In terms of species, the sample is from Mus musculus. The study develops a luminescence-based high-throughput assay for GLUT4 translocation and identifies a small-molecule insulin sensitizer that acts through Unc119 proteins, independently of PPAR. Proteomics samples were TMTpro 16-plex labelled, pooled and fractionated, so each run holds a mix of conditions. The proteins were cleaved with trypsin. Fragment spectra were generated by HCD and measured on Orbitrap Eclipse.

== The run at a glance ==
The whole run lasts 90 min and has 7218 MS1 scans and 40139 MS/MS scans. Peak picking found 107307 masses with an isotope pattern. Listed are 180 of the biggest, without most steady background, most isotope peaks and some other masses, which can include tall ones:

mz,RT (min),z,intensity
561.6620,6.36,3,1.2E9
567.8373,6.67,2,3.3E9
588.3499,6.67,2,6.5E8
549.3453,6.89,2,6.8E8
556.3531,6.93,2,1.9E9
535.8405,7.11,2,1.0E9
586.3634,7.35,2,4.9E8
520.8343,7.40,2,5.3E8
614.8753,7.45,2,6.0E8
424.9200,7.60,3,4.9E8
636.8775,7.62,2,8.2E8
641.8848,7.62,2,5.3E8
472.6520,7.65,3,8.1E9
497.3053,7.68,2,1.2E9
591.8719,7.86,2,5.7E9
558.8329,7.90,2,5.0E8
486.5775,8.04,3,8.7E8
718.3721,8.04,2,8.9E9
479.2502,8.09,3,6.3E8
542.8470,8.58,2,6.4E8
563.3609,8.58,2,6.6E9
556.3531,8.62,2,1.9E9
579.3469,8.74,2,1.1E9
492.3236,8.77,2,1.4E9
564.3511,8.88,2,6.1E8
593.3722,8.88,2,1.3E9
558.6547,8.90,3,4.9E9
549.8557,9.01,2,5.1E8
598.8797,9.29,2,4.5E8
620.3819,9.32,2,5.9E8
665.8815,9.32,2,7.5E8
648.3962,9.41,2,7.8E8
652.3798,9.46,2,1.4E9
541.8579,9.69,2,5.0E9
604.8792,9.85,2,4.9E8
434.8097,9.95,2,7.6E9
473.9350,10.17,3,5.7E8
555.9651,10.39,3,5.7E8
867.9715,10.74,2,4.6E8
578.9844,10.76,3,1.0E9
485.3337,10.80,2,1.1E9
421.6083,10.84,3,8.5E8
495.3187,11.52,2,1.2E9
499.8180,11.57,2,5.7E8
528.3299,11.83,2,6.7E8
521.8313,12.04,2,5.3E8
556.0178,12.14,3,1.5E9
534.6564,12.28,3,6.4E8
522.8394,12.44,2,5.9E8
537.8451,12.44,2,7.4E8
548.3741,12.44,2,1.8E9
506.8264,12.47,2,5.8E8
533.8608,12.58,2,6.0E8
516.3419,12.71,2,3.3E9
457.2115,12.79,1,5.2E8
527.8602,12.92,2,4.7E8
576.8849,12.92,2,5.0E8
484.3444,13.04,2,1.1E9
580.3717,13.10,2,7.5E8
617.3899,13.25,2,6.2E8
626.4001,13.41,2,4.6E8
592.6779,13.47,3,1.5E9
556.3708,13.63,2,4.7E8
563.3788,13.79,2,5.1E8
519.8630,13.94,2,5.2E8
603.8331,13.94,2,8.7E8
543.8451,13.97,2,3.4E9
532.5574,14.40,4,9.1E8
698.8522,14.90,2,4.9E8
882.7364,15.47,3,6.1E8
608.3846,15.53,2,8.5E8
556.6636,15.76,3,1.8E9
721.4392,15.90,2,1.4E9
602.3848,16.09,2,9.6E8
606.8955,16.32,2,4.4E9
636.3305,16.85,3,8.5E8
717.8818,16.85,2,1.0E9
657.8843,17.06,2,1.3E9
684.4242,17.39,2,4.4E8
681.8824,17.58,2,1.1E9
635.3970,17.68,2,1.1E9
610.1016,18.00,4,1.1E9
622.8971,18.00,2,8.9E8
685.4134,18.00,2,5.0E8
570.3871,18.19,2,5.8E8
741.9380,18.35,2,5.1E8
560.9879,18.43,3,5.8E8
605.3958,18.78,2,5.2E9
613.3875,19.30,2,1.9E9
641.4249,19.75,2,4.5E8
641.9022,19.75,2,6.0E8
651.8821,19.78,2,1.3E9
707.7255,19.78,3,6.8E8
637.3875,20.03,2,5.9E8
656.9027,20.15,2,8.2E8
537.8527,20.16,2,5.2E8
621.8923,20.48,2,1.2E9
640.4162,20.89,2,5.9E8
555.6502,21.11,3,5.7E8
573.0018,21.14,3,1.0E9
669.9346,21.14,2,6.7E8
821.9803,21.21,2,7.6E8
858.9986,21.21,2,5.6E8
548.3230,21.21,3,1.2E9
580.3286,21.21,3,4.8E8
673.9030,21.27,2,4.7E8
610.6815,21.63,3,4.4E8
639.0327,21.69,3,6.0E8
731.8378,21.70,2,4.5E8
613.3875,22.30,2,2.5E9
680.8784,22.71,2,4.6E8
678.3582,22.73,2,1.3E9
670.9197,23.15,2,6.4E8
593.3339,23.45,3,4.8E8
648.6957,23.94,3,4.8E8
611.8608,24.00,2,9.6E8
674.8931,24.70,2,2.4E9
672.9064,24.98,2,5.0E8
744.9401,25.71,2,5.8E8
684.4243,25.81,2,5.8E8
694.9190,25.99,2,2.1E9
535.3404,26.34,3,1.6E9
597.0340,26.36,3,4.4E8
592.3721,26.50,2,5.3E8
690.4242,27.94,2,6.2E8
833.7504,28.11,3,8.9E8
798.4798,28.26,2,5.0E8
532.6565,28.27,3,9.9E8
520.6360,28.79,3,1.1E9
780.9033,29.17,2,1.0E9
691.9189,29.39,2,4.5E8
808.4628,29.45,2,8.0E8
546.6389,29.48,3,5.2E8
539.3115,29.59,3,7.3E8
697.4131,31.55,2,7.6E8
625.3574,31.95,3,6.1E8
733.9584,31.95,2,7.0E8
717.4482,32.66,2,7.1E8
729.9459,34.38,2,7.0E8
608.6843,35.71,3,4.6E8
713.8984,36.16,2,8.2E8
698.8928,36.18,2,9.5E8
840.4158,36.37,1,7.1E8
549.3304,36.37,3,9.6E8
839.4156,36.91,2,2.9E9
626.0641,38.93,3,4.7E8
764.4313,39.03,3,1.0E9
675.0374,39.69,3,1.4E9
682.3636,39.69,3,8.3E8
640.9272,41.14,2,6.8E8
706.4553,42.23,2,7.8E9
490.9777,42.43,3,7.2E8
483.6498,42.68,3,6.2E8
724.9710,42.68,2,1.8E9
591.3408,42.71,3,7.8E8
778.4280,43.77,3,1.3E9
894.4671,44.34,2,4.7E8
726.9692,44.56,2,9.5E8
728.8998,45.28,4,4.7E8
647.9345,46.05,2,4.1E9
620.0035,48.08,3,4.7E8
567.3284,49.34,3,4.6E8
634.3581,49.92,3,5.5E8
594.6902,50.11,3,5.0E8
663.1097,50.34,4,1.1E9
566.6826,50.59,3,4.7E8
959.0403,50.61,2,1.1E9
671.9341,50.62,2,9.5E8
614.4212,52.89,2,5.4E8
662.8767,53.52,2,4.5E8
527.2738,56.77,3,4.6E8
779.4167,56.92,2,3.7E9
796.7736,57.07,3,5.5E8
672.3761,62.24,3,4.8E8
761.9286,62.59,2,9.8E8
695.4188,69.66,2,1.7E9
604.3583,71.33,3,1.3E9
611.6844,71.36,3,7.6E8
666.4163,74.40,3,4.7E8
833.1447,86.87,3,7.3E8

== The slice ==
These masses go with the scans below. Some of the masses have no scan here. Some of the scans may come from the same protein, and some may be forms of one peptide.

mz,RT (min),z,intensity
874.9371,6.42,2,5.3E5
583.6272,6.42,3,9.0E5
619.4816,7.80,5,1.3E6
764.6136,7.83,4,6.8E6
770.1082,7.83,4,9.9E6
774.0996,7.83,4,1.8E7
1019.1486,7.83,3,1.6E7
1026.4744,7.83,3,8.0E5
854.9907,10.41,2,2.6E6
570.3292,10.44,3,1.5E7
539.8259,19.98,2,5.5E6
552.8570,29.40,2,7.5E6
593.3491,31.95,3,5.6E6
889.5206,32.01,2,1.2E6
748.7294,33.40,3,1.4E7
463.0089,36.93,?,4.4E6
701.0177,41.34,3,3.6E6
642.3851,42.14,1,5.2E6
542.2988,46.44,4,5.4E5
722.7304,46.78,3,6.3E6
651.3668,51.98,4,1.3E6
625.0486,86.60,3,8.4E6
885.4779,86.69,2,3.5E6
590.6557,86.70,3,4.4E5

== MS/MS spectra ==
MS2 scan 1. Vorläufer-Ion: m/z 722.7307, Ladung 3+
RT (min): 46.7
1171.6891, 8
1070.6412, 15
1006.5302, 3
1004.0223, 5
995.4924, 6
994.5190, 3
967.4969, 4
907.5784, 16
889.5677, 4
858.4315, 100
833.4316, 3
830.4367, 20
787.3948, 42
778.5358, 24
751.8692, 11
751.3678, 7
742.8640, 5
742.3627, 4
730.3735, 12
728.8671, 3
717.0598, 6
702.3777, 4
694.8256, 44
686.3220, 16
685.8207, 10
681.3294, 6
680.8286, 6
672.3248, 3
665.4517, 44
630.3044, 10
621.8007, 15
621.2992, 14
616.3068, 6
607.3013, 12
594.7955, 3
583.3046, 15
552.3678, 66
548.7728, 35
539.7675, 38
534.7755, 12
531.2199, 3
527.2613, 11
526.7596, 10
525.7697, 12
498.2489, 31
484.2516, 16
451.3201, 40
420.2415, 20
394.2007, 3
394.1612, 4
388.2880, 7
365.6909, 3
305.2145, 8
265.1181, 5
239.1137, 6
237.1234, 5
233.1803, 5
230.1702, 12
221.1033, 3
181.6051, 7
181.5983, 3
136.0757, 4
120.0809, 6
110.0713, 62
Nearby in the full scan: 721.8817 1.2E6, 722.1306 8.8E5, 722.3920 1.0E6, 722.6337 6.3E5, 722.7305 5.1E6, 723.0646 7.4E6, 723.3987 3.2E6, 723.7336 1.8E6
Peak identities:
mz,ion
858.4315,b5
552.3678,y2
110.0713,H immonium
694.8256,b9(2+)
665.4517,y3
787.3948,b4
451.3201,y1
539.7675,b7-H2O(2+)
548.7728,b7(2+)
498.2489,b6(2+)
778.5358,y4
830.4367,a5
420.2415,b1
686.3220,b9-H2O(2+) 13C
907.5784,y5
621.8007,b8-H2O(2+) 13C
1070.6412,y6
583.3046,b2
621.2992,b8-H2O(2+)
730.3735,b3
751.8692,b10(2+) 13C
685.8207,b9-H2O(2+)
630.3044,b8(2+)
305.2145,tag ion
1171.6891,y7
751.3678,b10(2+)
717.0598,precursor-NH3(3+)
995.4924,b6
239.1137,int HT
120.0809,F immonium
265.1181,int TY
742.8640,b10-H2O(2+) 13C
237.1234,int TY-CO
136.0757,Y immonium
967.4969,a6
394.1612,int TYE
889.5677,y5-H2O
702.3777,a3
742.3627,b10-H2O(2+)
531.2199,int HTYE
221.1033,int HT-H2O
Proposed sequence: [+304.2071]-DYFGAHTYELLTK[+304.2071]
ID confidence: 99%

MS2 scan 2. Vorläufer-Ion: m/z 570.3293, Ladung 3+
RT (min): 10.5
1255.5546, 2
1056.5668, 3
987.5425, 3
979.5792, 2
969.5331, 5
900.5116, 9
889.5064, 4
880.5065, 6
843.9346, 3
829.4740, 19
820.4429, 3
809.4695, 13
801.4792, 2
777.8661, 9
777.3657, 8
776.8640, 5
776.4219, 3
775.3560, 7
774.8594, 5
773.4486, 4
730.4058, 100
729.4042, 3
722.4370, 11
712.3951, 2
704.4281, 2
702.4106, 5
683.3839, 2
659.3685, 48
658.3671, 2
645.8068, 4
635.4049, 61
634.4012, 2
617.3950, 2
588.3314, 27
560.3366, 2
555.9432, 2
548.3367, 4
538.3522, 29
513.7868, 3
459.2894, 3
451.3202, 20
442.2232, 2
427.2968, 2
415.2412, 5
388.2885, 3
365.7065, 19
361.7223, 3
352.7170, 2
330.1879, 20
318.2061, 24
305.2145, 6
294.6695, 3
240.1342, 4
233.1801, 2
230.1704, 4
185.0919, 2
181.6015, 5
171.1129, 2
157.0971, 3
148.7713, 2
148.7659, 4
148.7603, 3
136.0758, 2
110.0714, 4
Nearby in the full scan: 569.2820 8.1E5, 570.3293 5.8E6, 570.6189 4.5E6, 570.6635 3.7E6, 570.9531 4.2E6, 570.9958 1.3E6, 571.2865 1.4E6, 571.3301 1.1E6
Peak identities:
mz,ion
730.4058,b5
635.4049,y3
659.3685,b4
538.3522,y2
588.3314,b3
318.2061,y3(2+)
451.3202,y1
829.4740,b6
809.4695,y5
722.4370,y4
900.5116,b7
880.5065,y6
305.2145,tag ion
702.4106,a5
969.5331,b8-H2O
361.7223,y4(2+)
1056.5668,b9-H2O
157.0971,int SP-CO
987.5425,b8
459.2894,b2
185.0919,int SP
560.3366,a3
617.3950,y3-H2O
704.4281,y4-H2O
712.3951,b5-H2O
352.7170,y4-H2O(2+)
801.4792,a6
171.1129,int AV
979.5792,y7
Proposed sequence: [+304.2071]-PGEAAVASSPSK[+304.2071]
ID confidence: 99%

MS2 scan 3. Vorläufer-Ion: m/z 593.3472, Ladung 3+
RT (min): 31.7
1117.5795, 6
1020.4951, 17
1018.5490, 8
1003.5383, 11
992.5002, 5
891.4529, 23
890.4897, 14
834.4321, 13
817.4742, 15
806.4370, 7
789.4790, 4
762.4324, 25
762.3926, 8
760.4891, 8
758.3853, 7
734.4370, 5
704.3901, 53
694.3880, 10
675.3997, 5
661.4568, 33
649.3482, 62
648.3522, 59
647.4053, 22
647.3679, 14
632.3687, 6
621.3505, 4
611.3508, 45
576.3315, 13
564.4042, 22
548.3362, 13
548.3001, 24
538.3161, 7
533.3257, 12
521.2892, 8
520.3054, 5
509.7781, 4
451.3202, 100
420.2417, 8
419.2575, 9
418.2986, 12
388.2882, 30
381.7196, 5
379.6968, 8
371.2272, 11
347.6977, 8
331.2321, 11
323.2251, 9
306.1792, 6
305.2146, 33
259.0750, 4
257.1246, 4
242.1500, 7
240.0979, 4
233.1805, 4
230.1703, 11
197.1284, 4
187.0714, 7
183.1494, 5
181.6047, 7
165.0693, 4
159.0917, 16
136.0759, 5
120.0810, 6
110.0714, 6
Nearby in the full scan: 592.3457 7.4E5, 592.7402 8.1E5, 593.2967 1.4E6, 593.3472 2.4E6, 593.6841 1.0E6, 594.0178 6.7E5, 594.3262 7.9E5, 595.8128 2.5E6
Peak identities:
mz,ion
451.3202,y1
704.3901,b4
661.4568,y3
305.2146,tag ion
548.3001,b2
564.4042,y2
817.4742,b5
647.3679,b3
331.2321,y3(2+)
1003.5383,b7
419.2575,b1
242.1500,int GLA
1117.5795,b8
520.3054,a2
789.4790,a5
Proposed sequence: [+304.2071]-NEVGLADNPLK[+304.2071]
ID confidence: 99%

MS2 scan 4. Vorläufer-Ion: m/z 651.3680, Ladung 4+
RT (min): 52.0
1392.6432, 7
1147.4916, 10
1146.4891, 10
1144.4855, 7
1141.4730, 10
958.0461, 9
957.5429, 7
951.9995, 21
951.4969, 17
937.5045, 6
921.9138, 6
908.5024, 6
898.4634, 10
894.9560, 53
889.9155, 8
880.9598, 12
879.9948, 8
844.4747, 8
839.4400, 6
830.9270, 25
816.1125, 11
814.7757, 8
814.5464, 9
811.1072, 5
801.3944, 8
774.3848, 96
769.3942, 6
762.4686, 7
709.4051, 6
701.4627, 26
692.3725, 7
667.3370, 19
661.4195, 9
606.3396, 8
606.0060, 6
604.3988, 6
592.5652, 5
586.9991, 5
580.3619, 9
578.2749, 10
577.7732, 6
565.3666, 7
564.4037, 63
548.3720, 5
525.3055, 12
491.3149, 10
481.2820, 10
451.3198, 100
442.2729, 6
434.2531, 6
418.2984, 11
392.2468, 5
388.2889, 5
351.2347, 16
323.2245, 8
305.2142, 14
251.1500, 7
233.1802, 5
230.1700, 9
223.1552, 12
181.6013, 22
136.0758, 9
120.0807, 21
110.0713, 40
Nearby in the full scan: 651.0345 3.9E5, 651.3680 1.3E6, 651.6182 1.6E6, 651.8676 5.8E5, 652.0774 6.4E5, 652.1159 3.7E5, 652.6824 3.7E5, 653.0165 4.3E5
Peak identities:
mz,ion
451.3198,y1
774.3848,b10(2+)
564.4037,y2
894.9560,b12(2+)
110.0713,H immonium
701.4627,y3
830.9270,b11(2+)
951.9995,b13(2+) 13C
667.3370,b8(2+)
951.4969,b13(2+)
351.2347,y3(2+)
305.2142,tag ion
223.1552,int LH-CO
418.2984,b1
481.2820,b5(2+)
814.5464,y4
692.3725,b3
251.1500,int LH
Proposed sequence: [+304.2071]-LC[+57.0215]NLRPC[+57.0215]DVDIQLHIK[+304.2071]
ID confidence: 99%

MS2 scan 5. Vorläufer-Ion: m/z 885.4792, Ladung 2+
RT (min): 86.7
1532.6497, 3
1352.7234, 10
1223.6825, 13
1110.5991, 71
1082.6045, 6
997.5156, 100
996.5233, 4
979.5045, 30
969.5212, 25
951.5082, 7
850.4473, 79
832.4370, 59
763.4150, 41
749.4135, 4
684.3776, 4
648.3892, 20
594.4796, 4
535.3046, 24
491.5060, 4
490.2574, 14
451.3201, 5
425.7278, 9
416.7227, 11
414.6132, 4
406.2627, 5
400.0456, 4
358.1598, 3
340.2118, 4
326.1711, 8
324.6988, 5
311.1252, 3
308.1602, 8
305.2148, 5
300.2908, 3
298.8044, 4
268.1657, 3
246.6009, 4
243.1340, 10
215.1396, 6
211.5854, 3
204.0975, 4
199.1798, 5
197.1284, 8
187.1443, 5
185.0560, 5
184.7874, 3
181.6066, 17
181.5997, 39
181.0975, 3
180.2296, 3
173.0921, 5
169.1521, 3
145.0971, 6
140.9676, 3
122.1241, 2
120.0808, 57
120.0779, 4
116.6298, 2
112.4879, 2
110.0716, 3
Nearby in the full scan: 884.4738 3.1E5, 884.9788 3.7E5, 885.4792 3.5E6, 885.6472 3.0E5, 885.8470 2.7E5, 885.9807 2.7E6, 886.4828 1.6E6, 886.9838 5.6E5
Peak identities:
mz,ion
997.5156,b6
850.4473,b5
1110.5991,b7
832.4370,b5-H2O
120.0808,F immonium
763.4150,b4
979.5045,b6-H2O
969.5212,a6
535.3046,b2
648.3892,b3
1223.6825,b8
1352.7234,b9
243.1340,int EL
197.1284,int IT-H2O
215.1396,int IT
145.0971,int TA-CO
1082.6045,a7
305.2148,tag ion
173.0921,int TA
406.2627,b1
187.1443,int IT-CO
204.0975,y2
358.1598,int ELD
Proposed sequence: [+304.2071]-TELDSFLIEITAN
ID confidence: 99%

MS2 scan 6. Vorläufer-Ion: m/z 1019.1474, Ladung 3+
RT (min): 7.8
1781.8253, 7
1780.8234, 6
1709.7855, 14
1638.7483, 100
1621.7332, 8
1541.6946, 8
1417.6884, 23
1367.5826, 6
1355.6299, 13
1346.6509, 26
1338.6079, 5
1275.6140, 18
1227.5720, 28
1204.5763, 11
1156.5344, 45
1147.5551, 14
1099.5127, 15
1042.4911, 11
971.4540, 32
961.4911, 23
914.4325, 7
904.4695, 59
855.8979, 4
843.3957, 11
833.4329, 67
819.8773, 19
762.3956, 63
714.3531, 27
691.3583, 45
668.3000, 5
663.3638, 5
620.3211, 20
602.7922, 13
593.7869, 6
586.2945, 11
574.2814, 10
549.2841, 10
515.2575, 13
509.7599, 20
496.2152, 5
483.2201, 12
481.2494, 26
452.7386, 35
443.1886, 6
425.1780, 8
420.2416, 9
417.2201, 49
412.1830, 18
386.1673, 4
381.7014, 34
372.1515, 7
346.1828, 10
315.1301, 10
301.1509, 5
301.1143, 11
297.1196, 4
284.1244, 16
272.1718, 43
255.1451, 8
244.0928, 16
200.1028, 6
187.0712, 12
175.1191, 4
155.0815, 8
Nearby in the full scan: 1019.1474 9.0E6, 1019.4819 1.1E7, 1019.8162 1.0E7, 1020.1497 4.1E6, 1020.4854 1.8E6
Peak identities:
mz,ion
1638.7483,y19
833.4329,b6
762.3956,b5
904.4695,b7
691.3583,b4
1156.5344,y14
272.1718,y2
971.4540,y11
1227.5720,y15
714.3531,y8
1346.6509,b13
1417.6884,b14
961.4911,b8
620.3211,b3
819.8773,y19(2+)
1275.6140,b12
412.1830,int PGEQ
284.1244,int PGE
244.0928,int GGE
1099.5127,y13
1709.7855,y20
1147.5551,b10
1355.6299,y16
515.2575,y5
483.2201,int PGEQA
187.0712,int GE
1042.4911,y12
586.2945,y6
843.3957,y9
301.1143,int GGEG
1204.5763,b11
549.2841,b2
315.1301,int GEQ
420.2416,b1
1621.7332,y19-NH3
155.0815,int PG
1541.6946,y18
255.1451,y2-NH3
1781.8253,y21 13C
914.4325,y10
1780.8234,y21
200.1028,int QA
1338.6079,y16-NH3
663.3638,a4
175.1191,y1
386.1673,int GEQA
297.1196,int GEQ-H2O
Proposed sequence: [+304.2071]-DEAAAAAGGEGAAAPGEQAGGAGAEGAAGGEPR
ID confidence: 99%

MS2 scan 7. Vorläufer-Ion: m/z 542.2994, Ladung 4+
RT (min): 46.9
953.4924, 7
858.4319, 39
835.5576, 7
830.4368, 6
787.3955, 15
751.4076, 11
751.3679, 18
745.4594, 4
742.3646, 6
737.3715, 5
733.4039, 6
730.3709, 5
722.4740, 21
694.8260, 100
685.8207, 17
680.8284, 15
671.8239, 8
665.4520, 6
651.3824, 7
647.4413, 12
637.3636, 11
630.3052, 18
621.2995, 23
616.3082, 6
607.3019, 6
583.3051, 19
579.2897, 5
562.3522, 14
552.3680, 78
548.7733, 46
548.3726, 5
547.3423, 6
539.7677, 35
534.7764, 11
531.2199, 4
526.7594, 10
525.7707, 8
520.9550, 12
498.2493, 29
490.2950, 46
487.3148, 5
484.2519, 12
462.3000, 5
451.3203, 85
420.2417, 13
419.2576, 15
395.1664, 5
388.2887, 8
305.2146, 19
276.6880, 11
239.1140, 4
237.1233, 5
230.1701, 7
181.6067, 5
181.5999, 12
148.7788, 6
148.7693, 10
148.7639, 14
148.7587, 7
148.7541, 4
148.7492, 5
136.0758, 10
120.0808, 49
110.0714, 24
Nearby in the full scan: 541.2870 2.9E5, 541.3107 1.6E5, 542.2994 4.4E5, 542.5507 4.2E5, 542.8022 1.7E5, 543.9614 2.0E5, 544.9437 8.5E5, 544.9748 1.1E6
The same neutral mass as scan 1, at another charge and at about the same time. Recurring here: that scan's b6(2+), b7(2+), b8(2+), b9(2+), b10(2+), y1, y2 and y3.
Peak identities:
mz,ion
694.8260,b9(2+)
451.3203,y1
552.3680,y2
120.0808,F immonium
548.7733,b7(2+)
858.4319,b5
539.7677,b7-H2O(2+)
498.2493,b6(2+)
110.0714,H immonium
621.2995,b8-H2O(2+)
583.3051,b2
305.2146,tag ion
630.3052,b8(2+)
751.3679,b10(2+)
685.8207,b9-H2O(2+)
787.3955,b4
420.2417,b1
647.4413,y3-H2O
276.6880,y2(2+)
136.0758,Y immonium
742.3646,b10-H2O(2+)
665.4520,y3
830.4368,a5
730.3709,b3
239.1140,int HT
531.2199,int HTYE
Proposed sequence: [+304.2071]-DYFGAHTYELLTK[+304.2071]
ID confidence: 99%

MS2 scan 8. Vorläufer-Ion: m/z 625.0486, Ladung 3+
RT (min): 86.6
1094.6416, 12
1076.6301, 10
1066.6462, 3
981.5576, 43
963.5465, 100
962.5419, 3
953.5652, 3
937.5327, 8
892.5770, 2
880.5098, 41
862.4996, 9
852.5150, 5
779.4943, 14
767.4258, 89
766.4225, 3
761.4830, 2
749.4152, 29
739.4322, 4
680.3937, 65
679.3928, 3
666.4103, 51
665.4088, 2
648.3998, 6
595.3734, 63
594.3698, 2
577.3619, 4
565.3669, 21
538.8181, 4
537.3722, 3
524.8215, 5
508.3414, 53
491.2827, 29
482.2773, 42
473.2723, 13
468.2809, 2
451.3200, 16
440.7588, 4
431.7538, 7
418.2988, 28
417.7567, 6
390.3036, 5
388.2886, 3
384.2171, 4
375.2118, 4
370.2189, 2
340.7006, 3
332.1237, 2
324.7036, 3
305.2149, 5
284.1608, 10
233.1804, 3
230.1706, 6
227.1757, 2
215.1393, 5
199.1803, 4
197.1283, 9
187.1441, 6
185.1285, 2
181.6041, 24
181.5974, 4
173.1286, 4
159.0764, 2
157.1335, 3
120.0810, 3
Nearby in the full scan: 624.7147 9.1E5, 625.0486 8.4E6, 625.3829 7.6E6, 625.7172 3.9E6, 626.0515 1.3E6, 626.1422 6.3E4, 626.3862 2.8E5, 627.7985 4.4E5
Peak identities:
mz,ion
963.5465,b6-H2O
767.4258,b4
680.3937,b3
595.3734,y3
508.3414,y2
666.4103,y4
981.5576,b6
880.5098,b5
749.4152,b4-H2O
418.2988,b1
565.3669,b2
451.3200,y1
779.4943,y5
1094.6416,b7
1076.6301,b7-H2O
862.4996,b5-H2O
197.1283,int LT-H2O
187.1441,int LT-CO
648.3998,y4-H2O
215.1393,int LT
852.5150,a5
390.3036,a1
305.2149,tag ion
739.4322,a4
577.3619,y3-H2O
199.1803,int LL-CO
157.1335,int LA-CO
537.3722,a2
120.0810,F immonium
953.5652,a6
1066.6462,a7
324.7036,y4-H2O(2+)
892.5770,y6
185.1285,int LA
761.4830,y5-H2O
227.1757,int LL
159.0764,int AS
Proposed sequence: [+304.2071]-LFDSLTLLASGK[+304.2071]
ID confidence: 99%

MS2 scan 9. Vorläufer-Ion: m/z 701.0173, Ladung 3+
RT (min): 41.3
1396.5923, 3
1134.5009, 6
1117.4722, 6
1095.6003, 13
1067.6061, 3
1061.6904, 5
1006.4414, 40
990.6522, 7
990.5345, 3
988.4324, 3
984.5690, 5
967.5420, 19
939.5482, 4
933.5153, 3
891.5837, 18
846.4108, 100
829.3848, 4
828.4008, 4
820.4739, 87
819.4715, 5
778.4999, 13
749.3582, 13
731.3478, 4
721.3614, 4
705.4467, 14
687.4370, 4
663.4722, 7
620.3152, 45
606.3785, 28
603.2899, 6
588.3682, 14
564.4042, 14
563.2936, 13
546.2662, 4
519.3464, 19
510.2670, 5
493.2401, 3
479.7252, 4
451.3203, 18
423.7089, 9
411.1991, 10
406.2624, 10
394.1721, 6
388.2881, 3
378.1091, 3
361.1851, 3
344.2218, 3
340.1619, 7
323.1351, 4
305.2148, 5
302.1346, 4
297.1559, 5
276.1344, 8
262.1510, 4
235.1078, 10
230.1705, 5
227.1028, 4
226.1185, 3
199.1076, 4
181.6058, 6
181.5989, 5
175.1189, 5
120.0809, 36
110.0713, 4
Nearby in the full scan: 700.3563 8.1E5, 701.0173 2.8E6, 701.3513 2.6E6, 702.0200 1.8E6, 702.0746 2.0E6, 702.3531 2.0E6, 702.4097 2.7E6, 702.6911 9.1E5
Peak identities:
mz,ion
846.4108,y8
820.4739,b5
620.3152,y6
1006.4414,y9
120.0809,F immonium
606.3785,b3
519.3464,b2
967.5420,b6
588.3682,b3-H2O
705.4467,b4
749.3582,y7
563.2936,y5
1095.6003,b7
406.2624,b1
235.1078,int FS
423.7089,y8(2+)
276.1344,int FQ
603.2899,y6-NH3
1134.5009,y10
1117.4722,y10-NH3
305.2148,tag ion
175.1189,y1
199.1076,int PE-CO
227.1028,int PE
262.1510,y2
939.5482,a6
828.4008,y8-H2O
687.4370,b4-H2O
829.3848,y8-NH3
731.3478,y7-H2O
546.2662,y5-NH3
302.1346,int SVD
1396.5923,y12
1067.6061,a7
988.4324,y9-H2O
Proposed sequence: [+304.2071]-TISVDFQC[+57.0215]PEGPGFSR
ID confidence: 99%

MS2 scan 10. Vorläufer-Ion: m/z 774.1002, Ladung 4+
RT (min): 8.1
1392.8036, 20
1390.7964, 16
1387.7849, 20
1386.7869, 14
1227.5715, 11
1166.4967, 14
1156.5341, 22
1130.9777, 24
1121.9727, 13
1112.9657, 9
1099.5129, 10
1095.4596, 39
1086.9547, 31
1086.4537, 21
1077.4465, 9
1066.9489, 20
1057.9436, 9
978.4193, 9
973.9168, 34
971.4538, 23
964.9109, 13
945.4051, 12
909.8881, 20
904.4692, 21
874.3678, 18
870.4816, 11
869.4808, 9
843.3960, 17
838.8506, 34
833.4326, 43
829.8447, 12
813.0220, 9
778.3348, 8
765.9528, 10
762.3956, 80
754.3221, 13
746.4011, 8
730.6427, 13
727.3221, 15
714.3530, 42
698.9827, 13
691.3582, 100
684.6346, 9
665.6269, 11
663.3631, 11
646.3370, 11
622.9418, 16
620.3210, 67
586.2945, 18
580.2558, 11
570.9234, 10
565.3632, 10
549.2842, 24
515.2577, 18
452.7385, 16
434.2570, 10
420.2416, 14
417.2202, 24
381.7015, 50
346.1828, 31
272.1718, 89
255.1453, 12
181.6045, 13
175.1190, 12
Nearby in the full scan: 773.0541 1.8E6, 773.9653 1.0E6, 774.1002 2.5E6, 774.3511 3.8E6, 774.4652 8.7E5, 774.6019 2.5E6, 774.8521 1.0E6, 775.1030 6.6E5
Compared with scan 6, the neutral mass is about 37.95 Da heavier. Recurring here: scan 6's y5, y6, y8, y9, y11, y13, y14 and y15. Shifted by that mass, divided by the ion's charge: scan 6's y19(2+) to 838.8506.
Peak identities:
mz,ion
691.3582,b4
272.1718,y2
762.3956,b5
620.3210,b3
833.4326,b6
714.3530,y8
1095.4596,y26(2+)
973.9168,y23(2+)
838.8506,y19(2+)
1086.9547,y26-NH3(2+)
1130.9777,y27(2+)
549.2842,b2
971.4538,y11
1156.5341,y14
1086.4537,y26-H2O(2+)
904.4692,b7
909.8881,y21(2+)
1066.9489,y25(2+)
586.2945,y6
515.2577,y5
874.3678,y20(2+)
843.3960,y9
420.2416,b1
1166.4967,y28(2+)
1121.9727,y27-H2O(2+)
964.9109,y23-H2O(2+)
175.1190,y1
255.1453,y2-NH3
829.8447,y19-H2O(2+)
945.4051,y22(2+)
663.3631,a4
1227.5715,y15
1099.5129,y13
1057.9436,y25-H2O(2+)
Proposed sequence: [+304.2071]-DEAAAAAGGEGAAAPGEQAGGAGAEGAAGGEPR plus a calcium ion in place of two protons (+37.947 Da), site not determined
ID confidence: 90%

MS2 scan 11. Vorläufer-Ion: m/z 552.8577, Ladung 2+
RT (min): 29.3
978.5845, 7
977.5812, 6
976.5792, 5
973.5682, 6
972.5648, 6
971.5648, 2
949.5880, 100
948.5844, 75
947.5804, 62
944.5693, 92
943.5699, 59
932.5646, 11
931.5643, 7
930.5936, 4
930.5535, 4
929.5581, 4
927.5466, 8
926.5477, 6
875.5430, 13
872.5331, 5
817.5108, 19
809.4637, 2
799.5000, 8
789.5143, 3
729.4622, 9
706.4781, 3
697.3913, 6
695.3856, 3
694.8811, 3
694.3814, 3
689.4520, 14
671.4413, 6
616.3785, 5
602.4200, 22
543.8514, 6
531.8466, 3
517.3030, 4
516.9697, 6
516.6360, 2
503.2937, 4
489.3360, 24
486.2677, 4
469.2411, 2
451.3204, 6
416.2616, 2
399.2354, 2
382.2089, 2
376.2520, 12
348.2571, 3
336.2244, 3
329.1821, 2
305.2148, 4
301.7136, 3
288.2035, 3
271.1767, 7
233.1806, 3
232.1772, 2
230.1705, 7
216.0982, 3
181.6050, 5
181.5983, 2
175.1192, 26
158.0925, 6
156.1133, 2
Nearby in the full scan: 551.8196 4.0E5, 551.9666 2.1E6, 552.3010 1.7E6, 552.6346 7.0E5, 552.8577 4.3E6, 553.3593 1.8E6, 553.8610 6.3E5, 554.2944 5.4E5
Peak identities:
mz,ion
175.1192,y1
489.3360,b2
602.4200,b3
817.5108,b5
689.4520,b4
376.2520,b1
729.4622,y6
799.5000,b5-H2O
271.1767,y2-NH3
543.8514,precursor-H2O(2+)
671.4413,b4-H2O
158.0925,y1-NH3
616.3785,y5
503.2937,y4
930.5936,b6
305.2148,tag ion
486.2677,y4-NH3
288.2035,y2
789.5143,a5
348.2571,a1
416.2616,y3
399.2354,y3-NH3
329.1821,int LSQ
Proposed sequence: [+304.2071]-ALLSQLR
ID confidence: 99%

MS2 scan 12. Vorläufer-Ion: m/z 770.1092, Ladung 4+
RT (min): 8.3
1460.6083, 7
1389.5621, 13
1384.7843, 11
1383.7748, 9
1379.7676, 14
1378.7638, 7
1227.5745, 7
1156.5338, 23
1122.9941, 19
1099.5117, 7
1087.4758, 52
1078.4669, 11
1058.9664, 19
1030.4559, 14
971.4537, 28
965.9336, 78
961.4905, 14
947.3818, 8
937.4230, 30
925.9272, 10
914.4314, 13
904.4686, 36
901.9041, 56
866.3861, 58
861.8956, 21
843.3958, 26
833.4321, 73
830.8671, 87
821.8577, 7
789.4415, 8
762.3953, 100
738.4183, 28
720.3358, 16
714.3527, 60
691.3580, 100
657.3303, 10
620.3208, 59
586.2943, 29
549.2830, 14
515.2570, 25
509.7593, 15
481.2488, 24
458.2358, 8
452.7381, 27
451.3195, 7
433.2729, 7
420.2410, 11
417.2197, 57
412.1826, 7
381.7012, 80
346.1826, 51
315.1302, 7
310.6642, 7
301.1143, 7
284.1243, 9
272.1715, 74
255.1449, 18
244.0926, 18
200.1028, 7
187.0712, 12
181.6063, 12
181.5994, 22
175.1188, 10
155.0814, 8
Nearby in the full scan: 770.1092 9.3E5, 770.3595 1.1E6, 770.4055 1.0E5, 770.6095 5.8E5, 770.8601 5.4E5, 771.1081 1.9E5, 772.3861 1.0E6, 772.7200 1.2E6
Relative to scan 6, the neutral mass is about 21.99 Da heavier. Shared peaks include that scan's y6, y8, y9, y10, y11, y13, y14 and y15. Shifted by that mass, divided by the ion's charge: that scan's y19(2+) to 830.8671.
Peak identities:
mz,ion
691.3580,b4
762.3953,b5
830.8671,y19(2+)
965.9336,y23(2+)
272.1715,y2
833.4321,b6
714.3527,y8
620.3208,b3
866.3861,y20(2+)
901.9041,y21(2+)
1087.4758,y26(2+)
904.4686,b7
937.4230,y22(2+)
586.2943,y6
971.4537,y11
843.3958,y9
515.2570,y5
1156.5338,y14
1122.9941,y27(2+)
1058.9664,y25(2+)
244.0926,int GGE
255.1449,y2-NH3
961.4905,b8
1030.4559,y24(2+)
549.2830,b2
914.4314,y10
187.0712,int GE
1078.4669,y26-H2O(2+)
420.2410,b1
657.3303,y7
175.1188,y1
284.1243,int GEP
155.0814,int PG
458.2358,y4
1227.5745,y15
1099.5117,y13
200.1028,int QA
821.8577,y19-H2O(2+)
301.1143,int GGEG
315.1302,int AGGE
Proposed sequence: [+304.2071]-DEAAAAAGGEGAAAPGEQAGGAGAEGAAGGEPR and a sodium ion in place of a proton (+21.982 Da), position not fixed by the fragments
ID confidence: 90%

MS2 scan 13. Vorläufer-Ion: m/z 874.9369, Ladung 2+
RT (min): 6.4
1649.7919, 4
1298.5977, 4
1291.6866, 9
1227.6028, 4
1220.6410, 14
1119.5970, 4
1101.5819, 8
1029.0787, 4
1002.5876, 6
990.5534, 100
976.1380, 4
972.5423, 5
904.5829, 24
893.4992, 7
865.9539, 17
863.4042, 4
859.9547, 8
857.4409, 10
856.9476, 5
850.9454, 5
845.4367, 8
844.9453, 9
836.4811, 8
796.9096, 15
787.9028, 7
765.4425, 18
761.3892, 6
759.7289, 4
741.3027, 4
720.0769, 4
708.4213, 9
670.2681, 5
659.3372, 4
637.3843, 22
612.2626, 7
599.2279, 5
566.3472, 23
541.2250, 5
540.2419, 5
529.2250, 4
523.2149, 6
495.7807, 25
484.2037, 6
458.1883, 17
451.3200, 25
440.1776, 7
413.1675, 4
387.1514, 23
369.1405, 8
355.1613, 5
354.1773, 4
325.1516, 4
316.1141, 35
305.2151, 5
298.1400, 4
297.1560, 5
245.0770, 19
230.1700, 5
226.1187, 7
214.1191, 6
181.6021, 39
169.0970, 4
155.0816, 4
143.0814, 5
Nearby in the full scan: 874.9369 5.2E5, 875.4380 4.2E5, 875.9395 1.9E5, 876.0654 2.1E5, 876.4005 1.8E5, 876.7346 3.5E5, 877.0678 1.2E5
Peak identities:
mz,ion
990.5534,y8
316.1141,b3
451.3200,y1
495.7807,y8(2+)
566.3472,y2
387.1514,b4
637.3843,y3
245.0770,b2
765.4425,y5
458.1883,b5
1220.6410,y10
708.4213,y4
1291.6866,y11
836.4811,y6
1101.5819,y9-H2O
369.1405,b4-H2O
893.4992,y7
612.2626,b7-H2O
440.1776,b5-H2O
226.1187,int PGA
214.1191,int AAA
972.5423,y8-H2O
305.2151,tag ion
355.1613,int EPGA
143.0814,int AA
1119.5970,y9
155.0816,int PG
354.1773,int PGAGA
529.2250,b6
741.3027,b8-H2O
Proposed sequence: DEAAAATEPGAGAADK[+304.2071]
ID confidence: 99%

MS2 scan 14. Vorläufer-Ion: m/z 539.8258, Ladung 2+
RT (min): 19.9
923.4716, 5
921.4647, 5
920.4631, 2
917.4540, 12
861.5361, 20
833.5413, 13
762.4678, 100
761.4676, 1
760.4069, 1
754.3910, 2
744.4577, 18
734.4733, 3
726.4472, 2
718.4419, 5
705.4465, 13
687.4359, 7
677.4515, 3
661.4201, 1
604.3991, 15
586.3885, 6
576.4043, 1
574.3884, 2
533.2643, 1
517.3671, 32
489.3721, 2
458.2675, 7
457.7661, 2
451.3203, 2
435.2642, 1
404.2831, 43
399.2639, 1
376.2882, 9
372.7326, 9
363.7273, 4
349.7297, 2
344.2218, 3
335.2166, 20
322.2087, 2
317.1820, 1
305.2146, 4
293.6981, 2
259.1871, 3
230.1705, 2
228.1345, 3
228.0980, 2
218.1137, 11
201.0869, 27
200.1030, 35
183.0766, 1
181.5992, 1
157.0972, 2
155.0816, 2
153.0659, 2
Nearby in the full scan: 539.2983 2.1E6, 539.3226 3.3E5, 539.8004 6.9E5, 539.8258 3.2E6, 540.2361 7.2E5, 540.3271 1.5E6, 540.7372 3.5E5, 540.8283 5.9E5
Peak identities:
mz,ion
762.4678,b5
404.2831,b1
200.1030,y2-H2O
517.3671,b2
201.0869,y2-NH3
861.5361,b6
744.4577,b5-H2O
604.3991,b3
705.4465,b4
833.5413,a6
218.1137,y2
376.2882,a1
687.4359,b4-H2O
586.3885,b3-H2O
305.2146,tag ion
228.1345,int VQ
677.4515,a4
734.4733,a5
157.0972,int GV
489.3721,a2
576.4043,a3
317.1820,y3
Proposed sequence: [+304.2071]-VISTGVQA
ID confidence: 99%

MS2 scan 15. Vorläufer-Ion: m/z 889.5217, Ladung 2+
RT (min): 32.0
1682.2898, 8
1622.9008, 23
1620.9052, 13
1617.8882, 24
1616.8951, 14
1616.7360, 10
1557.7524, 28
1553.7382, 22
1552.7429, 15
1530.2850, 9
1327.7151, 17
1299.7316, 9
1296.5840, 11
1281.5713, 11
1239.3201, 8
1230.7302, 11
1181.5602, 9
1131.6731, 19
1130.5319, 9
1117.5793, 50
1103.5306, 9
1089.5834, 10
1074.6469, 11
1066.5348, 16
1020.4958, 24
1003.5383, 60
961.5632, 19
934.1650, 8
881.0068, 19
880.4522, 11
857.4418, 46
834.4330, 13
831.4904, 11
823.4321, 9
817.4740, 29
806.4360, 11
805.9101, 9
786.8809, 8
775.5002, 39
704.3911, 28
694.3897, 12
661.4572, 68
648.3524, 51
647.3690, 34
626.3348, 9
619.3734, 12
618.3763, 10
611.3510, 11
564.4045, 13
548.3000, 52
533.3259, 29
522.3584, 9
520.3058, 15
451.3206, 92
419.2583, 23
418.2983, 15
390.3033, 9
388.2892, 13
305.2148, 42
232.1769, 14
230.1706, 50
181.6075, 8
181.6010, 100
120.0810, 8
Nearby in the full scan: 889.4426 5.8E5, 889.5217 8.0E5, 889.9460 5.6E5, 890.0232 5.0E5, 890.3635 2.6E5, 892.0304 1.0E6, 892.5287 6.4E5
The same neutral mass as scan 3, in a different charge state and at about the same time. Shared peaks include scan 3's b3, b4, b5, b7, b8, y1, y2 and y3.
Peak identities:
mz,ion
451.3206,y1
661.4572,y3
1003.5383,b7
548.3000,b2
1117.5793,b8
305.2148,tag ion
775.5002,y4
647.3690,b3
817.4740,b5
704.3911,b4
419.2583,b1
881.0068,precursor-NH3(2+)
1131.6731,y8
961.5632,y6
1327.7151,b10
520.3058,a2
564.4045,y2
619.3734,a3
1230.7302,y9
1074.6469,y7
1089.5834,a8
1299.7316,a10
Proposed sequence: [+304.2071]-NEVGLADNPLK[+304.2071]
ID confidence: 99%

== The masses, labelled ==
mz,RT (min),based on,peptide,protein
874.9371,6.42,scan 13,DEAAAATEPGAGAADK[+304.2071],Marcks
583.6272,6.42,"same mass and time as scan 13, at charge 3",DEAAAATEPGAGAADK[+304.2071],Marcks
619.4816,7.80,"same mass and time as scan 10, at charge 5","[+304.2071]-DEAAAAAGGEGAAAPGEQAGGAGAEGAAGGEPR plus a calcium ion in place of two protons (+37.947 Da), site not determined",Marcks
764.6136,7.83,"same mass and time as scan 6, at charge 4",[+304.2071]-DEAAAAAGGEGAAAPGEQAGGAGAEGAAGGEPR,Marcks
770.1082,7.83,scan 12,"[+304.2071]-DEAAAAAGGEGAAAPGEQAGGAGAEGAAGGEPR and a sodium ion in place of a proton (+21.982 Da), position not fixed by the fragments",Marcks
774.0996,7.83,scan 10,"[+304.2071]-DEAAAAAGGEGAAAPGEQAGGAGAEGAAGGEPR, carrying a calcium ion in place of two protons (+37.947 Da) at an undetermined site",Marcks
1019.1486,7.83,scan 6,[+304.2071]-DEAAAAAGGEGAAAPGEQAGGAGAEGAAGGEPR,Marcks
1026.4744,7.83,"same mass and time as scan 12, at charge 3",[+304.2071]-DEAAAAAGGEGAAAPGEQAGGAGAEGAAGGEPR with a sodium ion in place of a proton (+21.982 Da) (unlocalised),Marcks
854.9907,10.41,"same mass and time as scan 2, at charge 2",[+304.2071]-PGEAAVASSPSK[+304.2071],Marcks
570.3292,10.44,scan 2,[+304.2071]-PGEAAVASSPSK[+304.2071],Marcks
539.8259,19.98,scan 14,[+304.2071]-VISTGVQA,Pgd
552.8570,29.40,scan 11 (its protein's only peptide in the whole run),[+304.2071]-ALLSQLR,Slc12a9 (rests on one peptide)
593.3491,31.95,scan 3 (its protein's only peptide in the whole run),[+304.2071]-NEVGLADNPLK[+304.2071],Dnajc17 (rests on one peptide)
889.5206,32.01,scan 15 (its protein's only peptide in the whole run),[+304.2071]-NEVGLADNPLK[+304.2071],Dnajc17 (rests on one peptide)
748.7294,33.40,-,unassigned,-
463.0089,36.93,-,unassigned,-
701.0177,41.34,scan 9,[+304.2071]-TISVDFQC[+57.0215]PEGPGFSR,Ccn4
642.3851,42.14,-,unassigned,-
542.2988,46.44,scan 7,[+304.2071]-DYFGAHTYELLTK[+304.2071],Pgd
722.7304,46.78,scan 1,[+304.2071]-DYFGAHTYELLTK[+304.2071],Pgd
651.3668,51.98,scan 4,[+304.2071]-LC[+57.0215]NLRPC[+57.0215]DVDIQLHIK[+304.2071],Ccn4
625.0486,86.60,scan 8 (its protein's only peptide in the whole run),[+304.2071]-LFDSLTLLASGK[+304.2071],Abcg2 (rests on one peptide)
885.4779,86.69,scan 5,[+304.2071]-TELDSFLIEITAN,Pgd
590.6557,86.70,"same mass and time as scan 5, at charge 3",[+304.2071]-TELDSFLIEITAN,Pgd

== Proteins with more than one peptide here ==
- Scans 1, 5, 7 and 14: 3 peptides of 6-phosphogluconate dehydrogenase, decarboxylating (Pgd, Q9DCD0). These scans cover residues 226-238, 409-416 and 448-460 of its 483 residues.
- Scans 2, 6, 10, 12 and 13: 3 peptides of Myristoylated alanine-rich C-kinase substrate (Marcks, P26645). These scans cover residues 19-30, 86-101 and 187-219 of its 309 residues.
- Scans 4 and 9: 2 peptides of CCN family member 4 (Ccn4, O54775). These scans cover residues 253-268 and 317-332 of its 367 residues.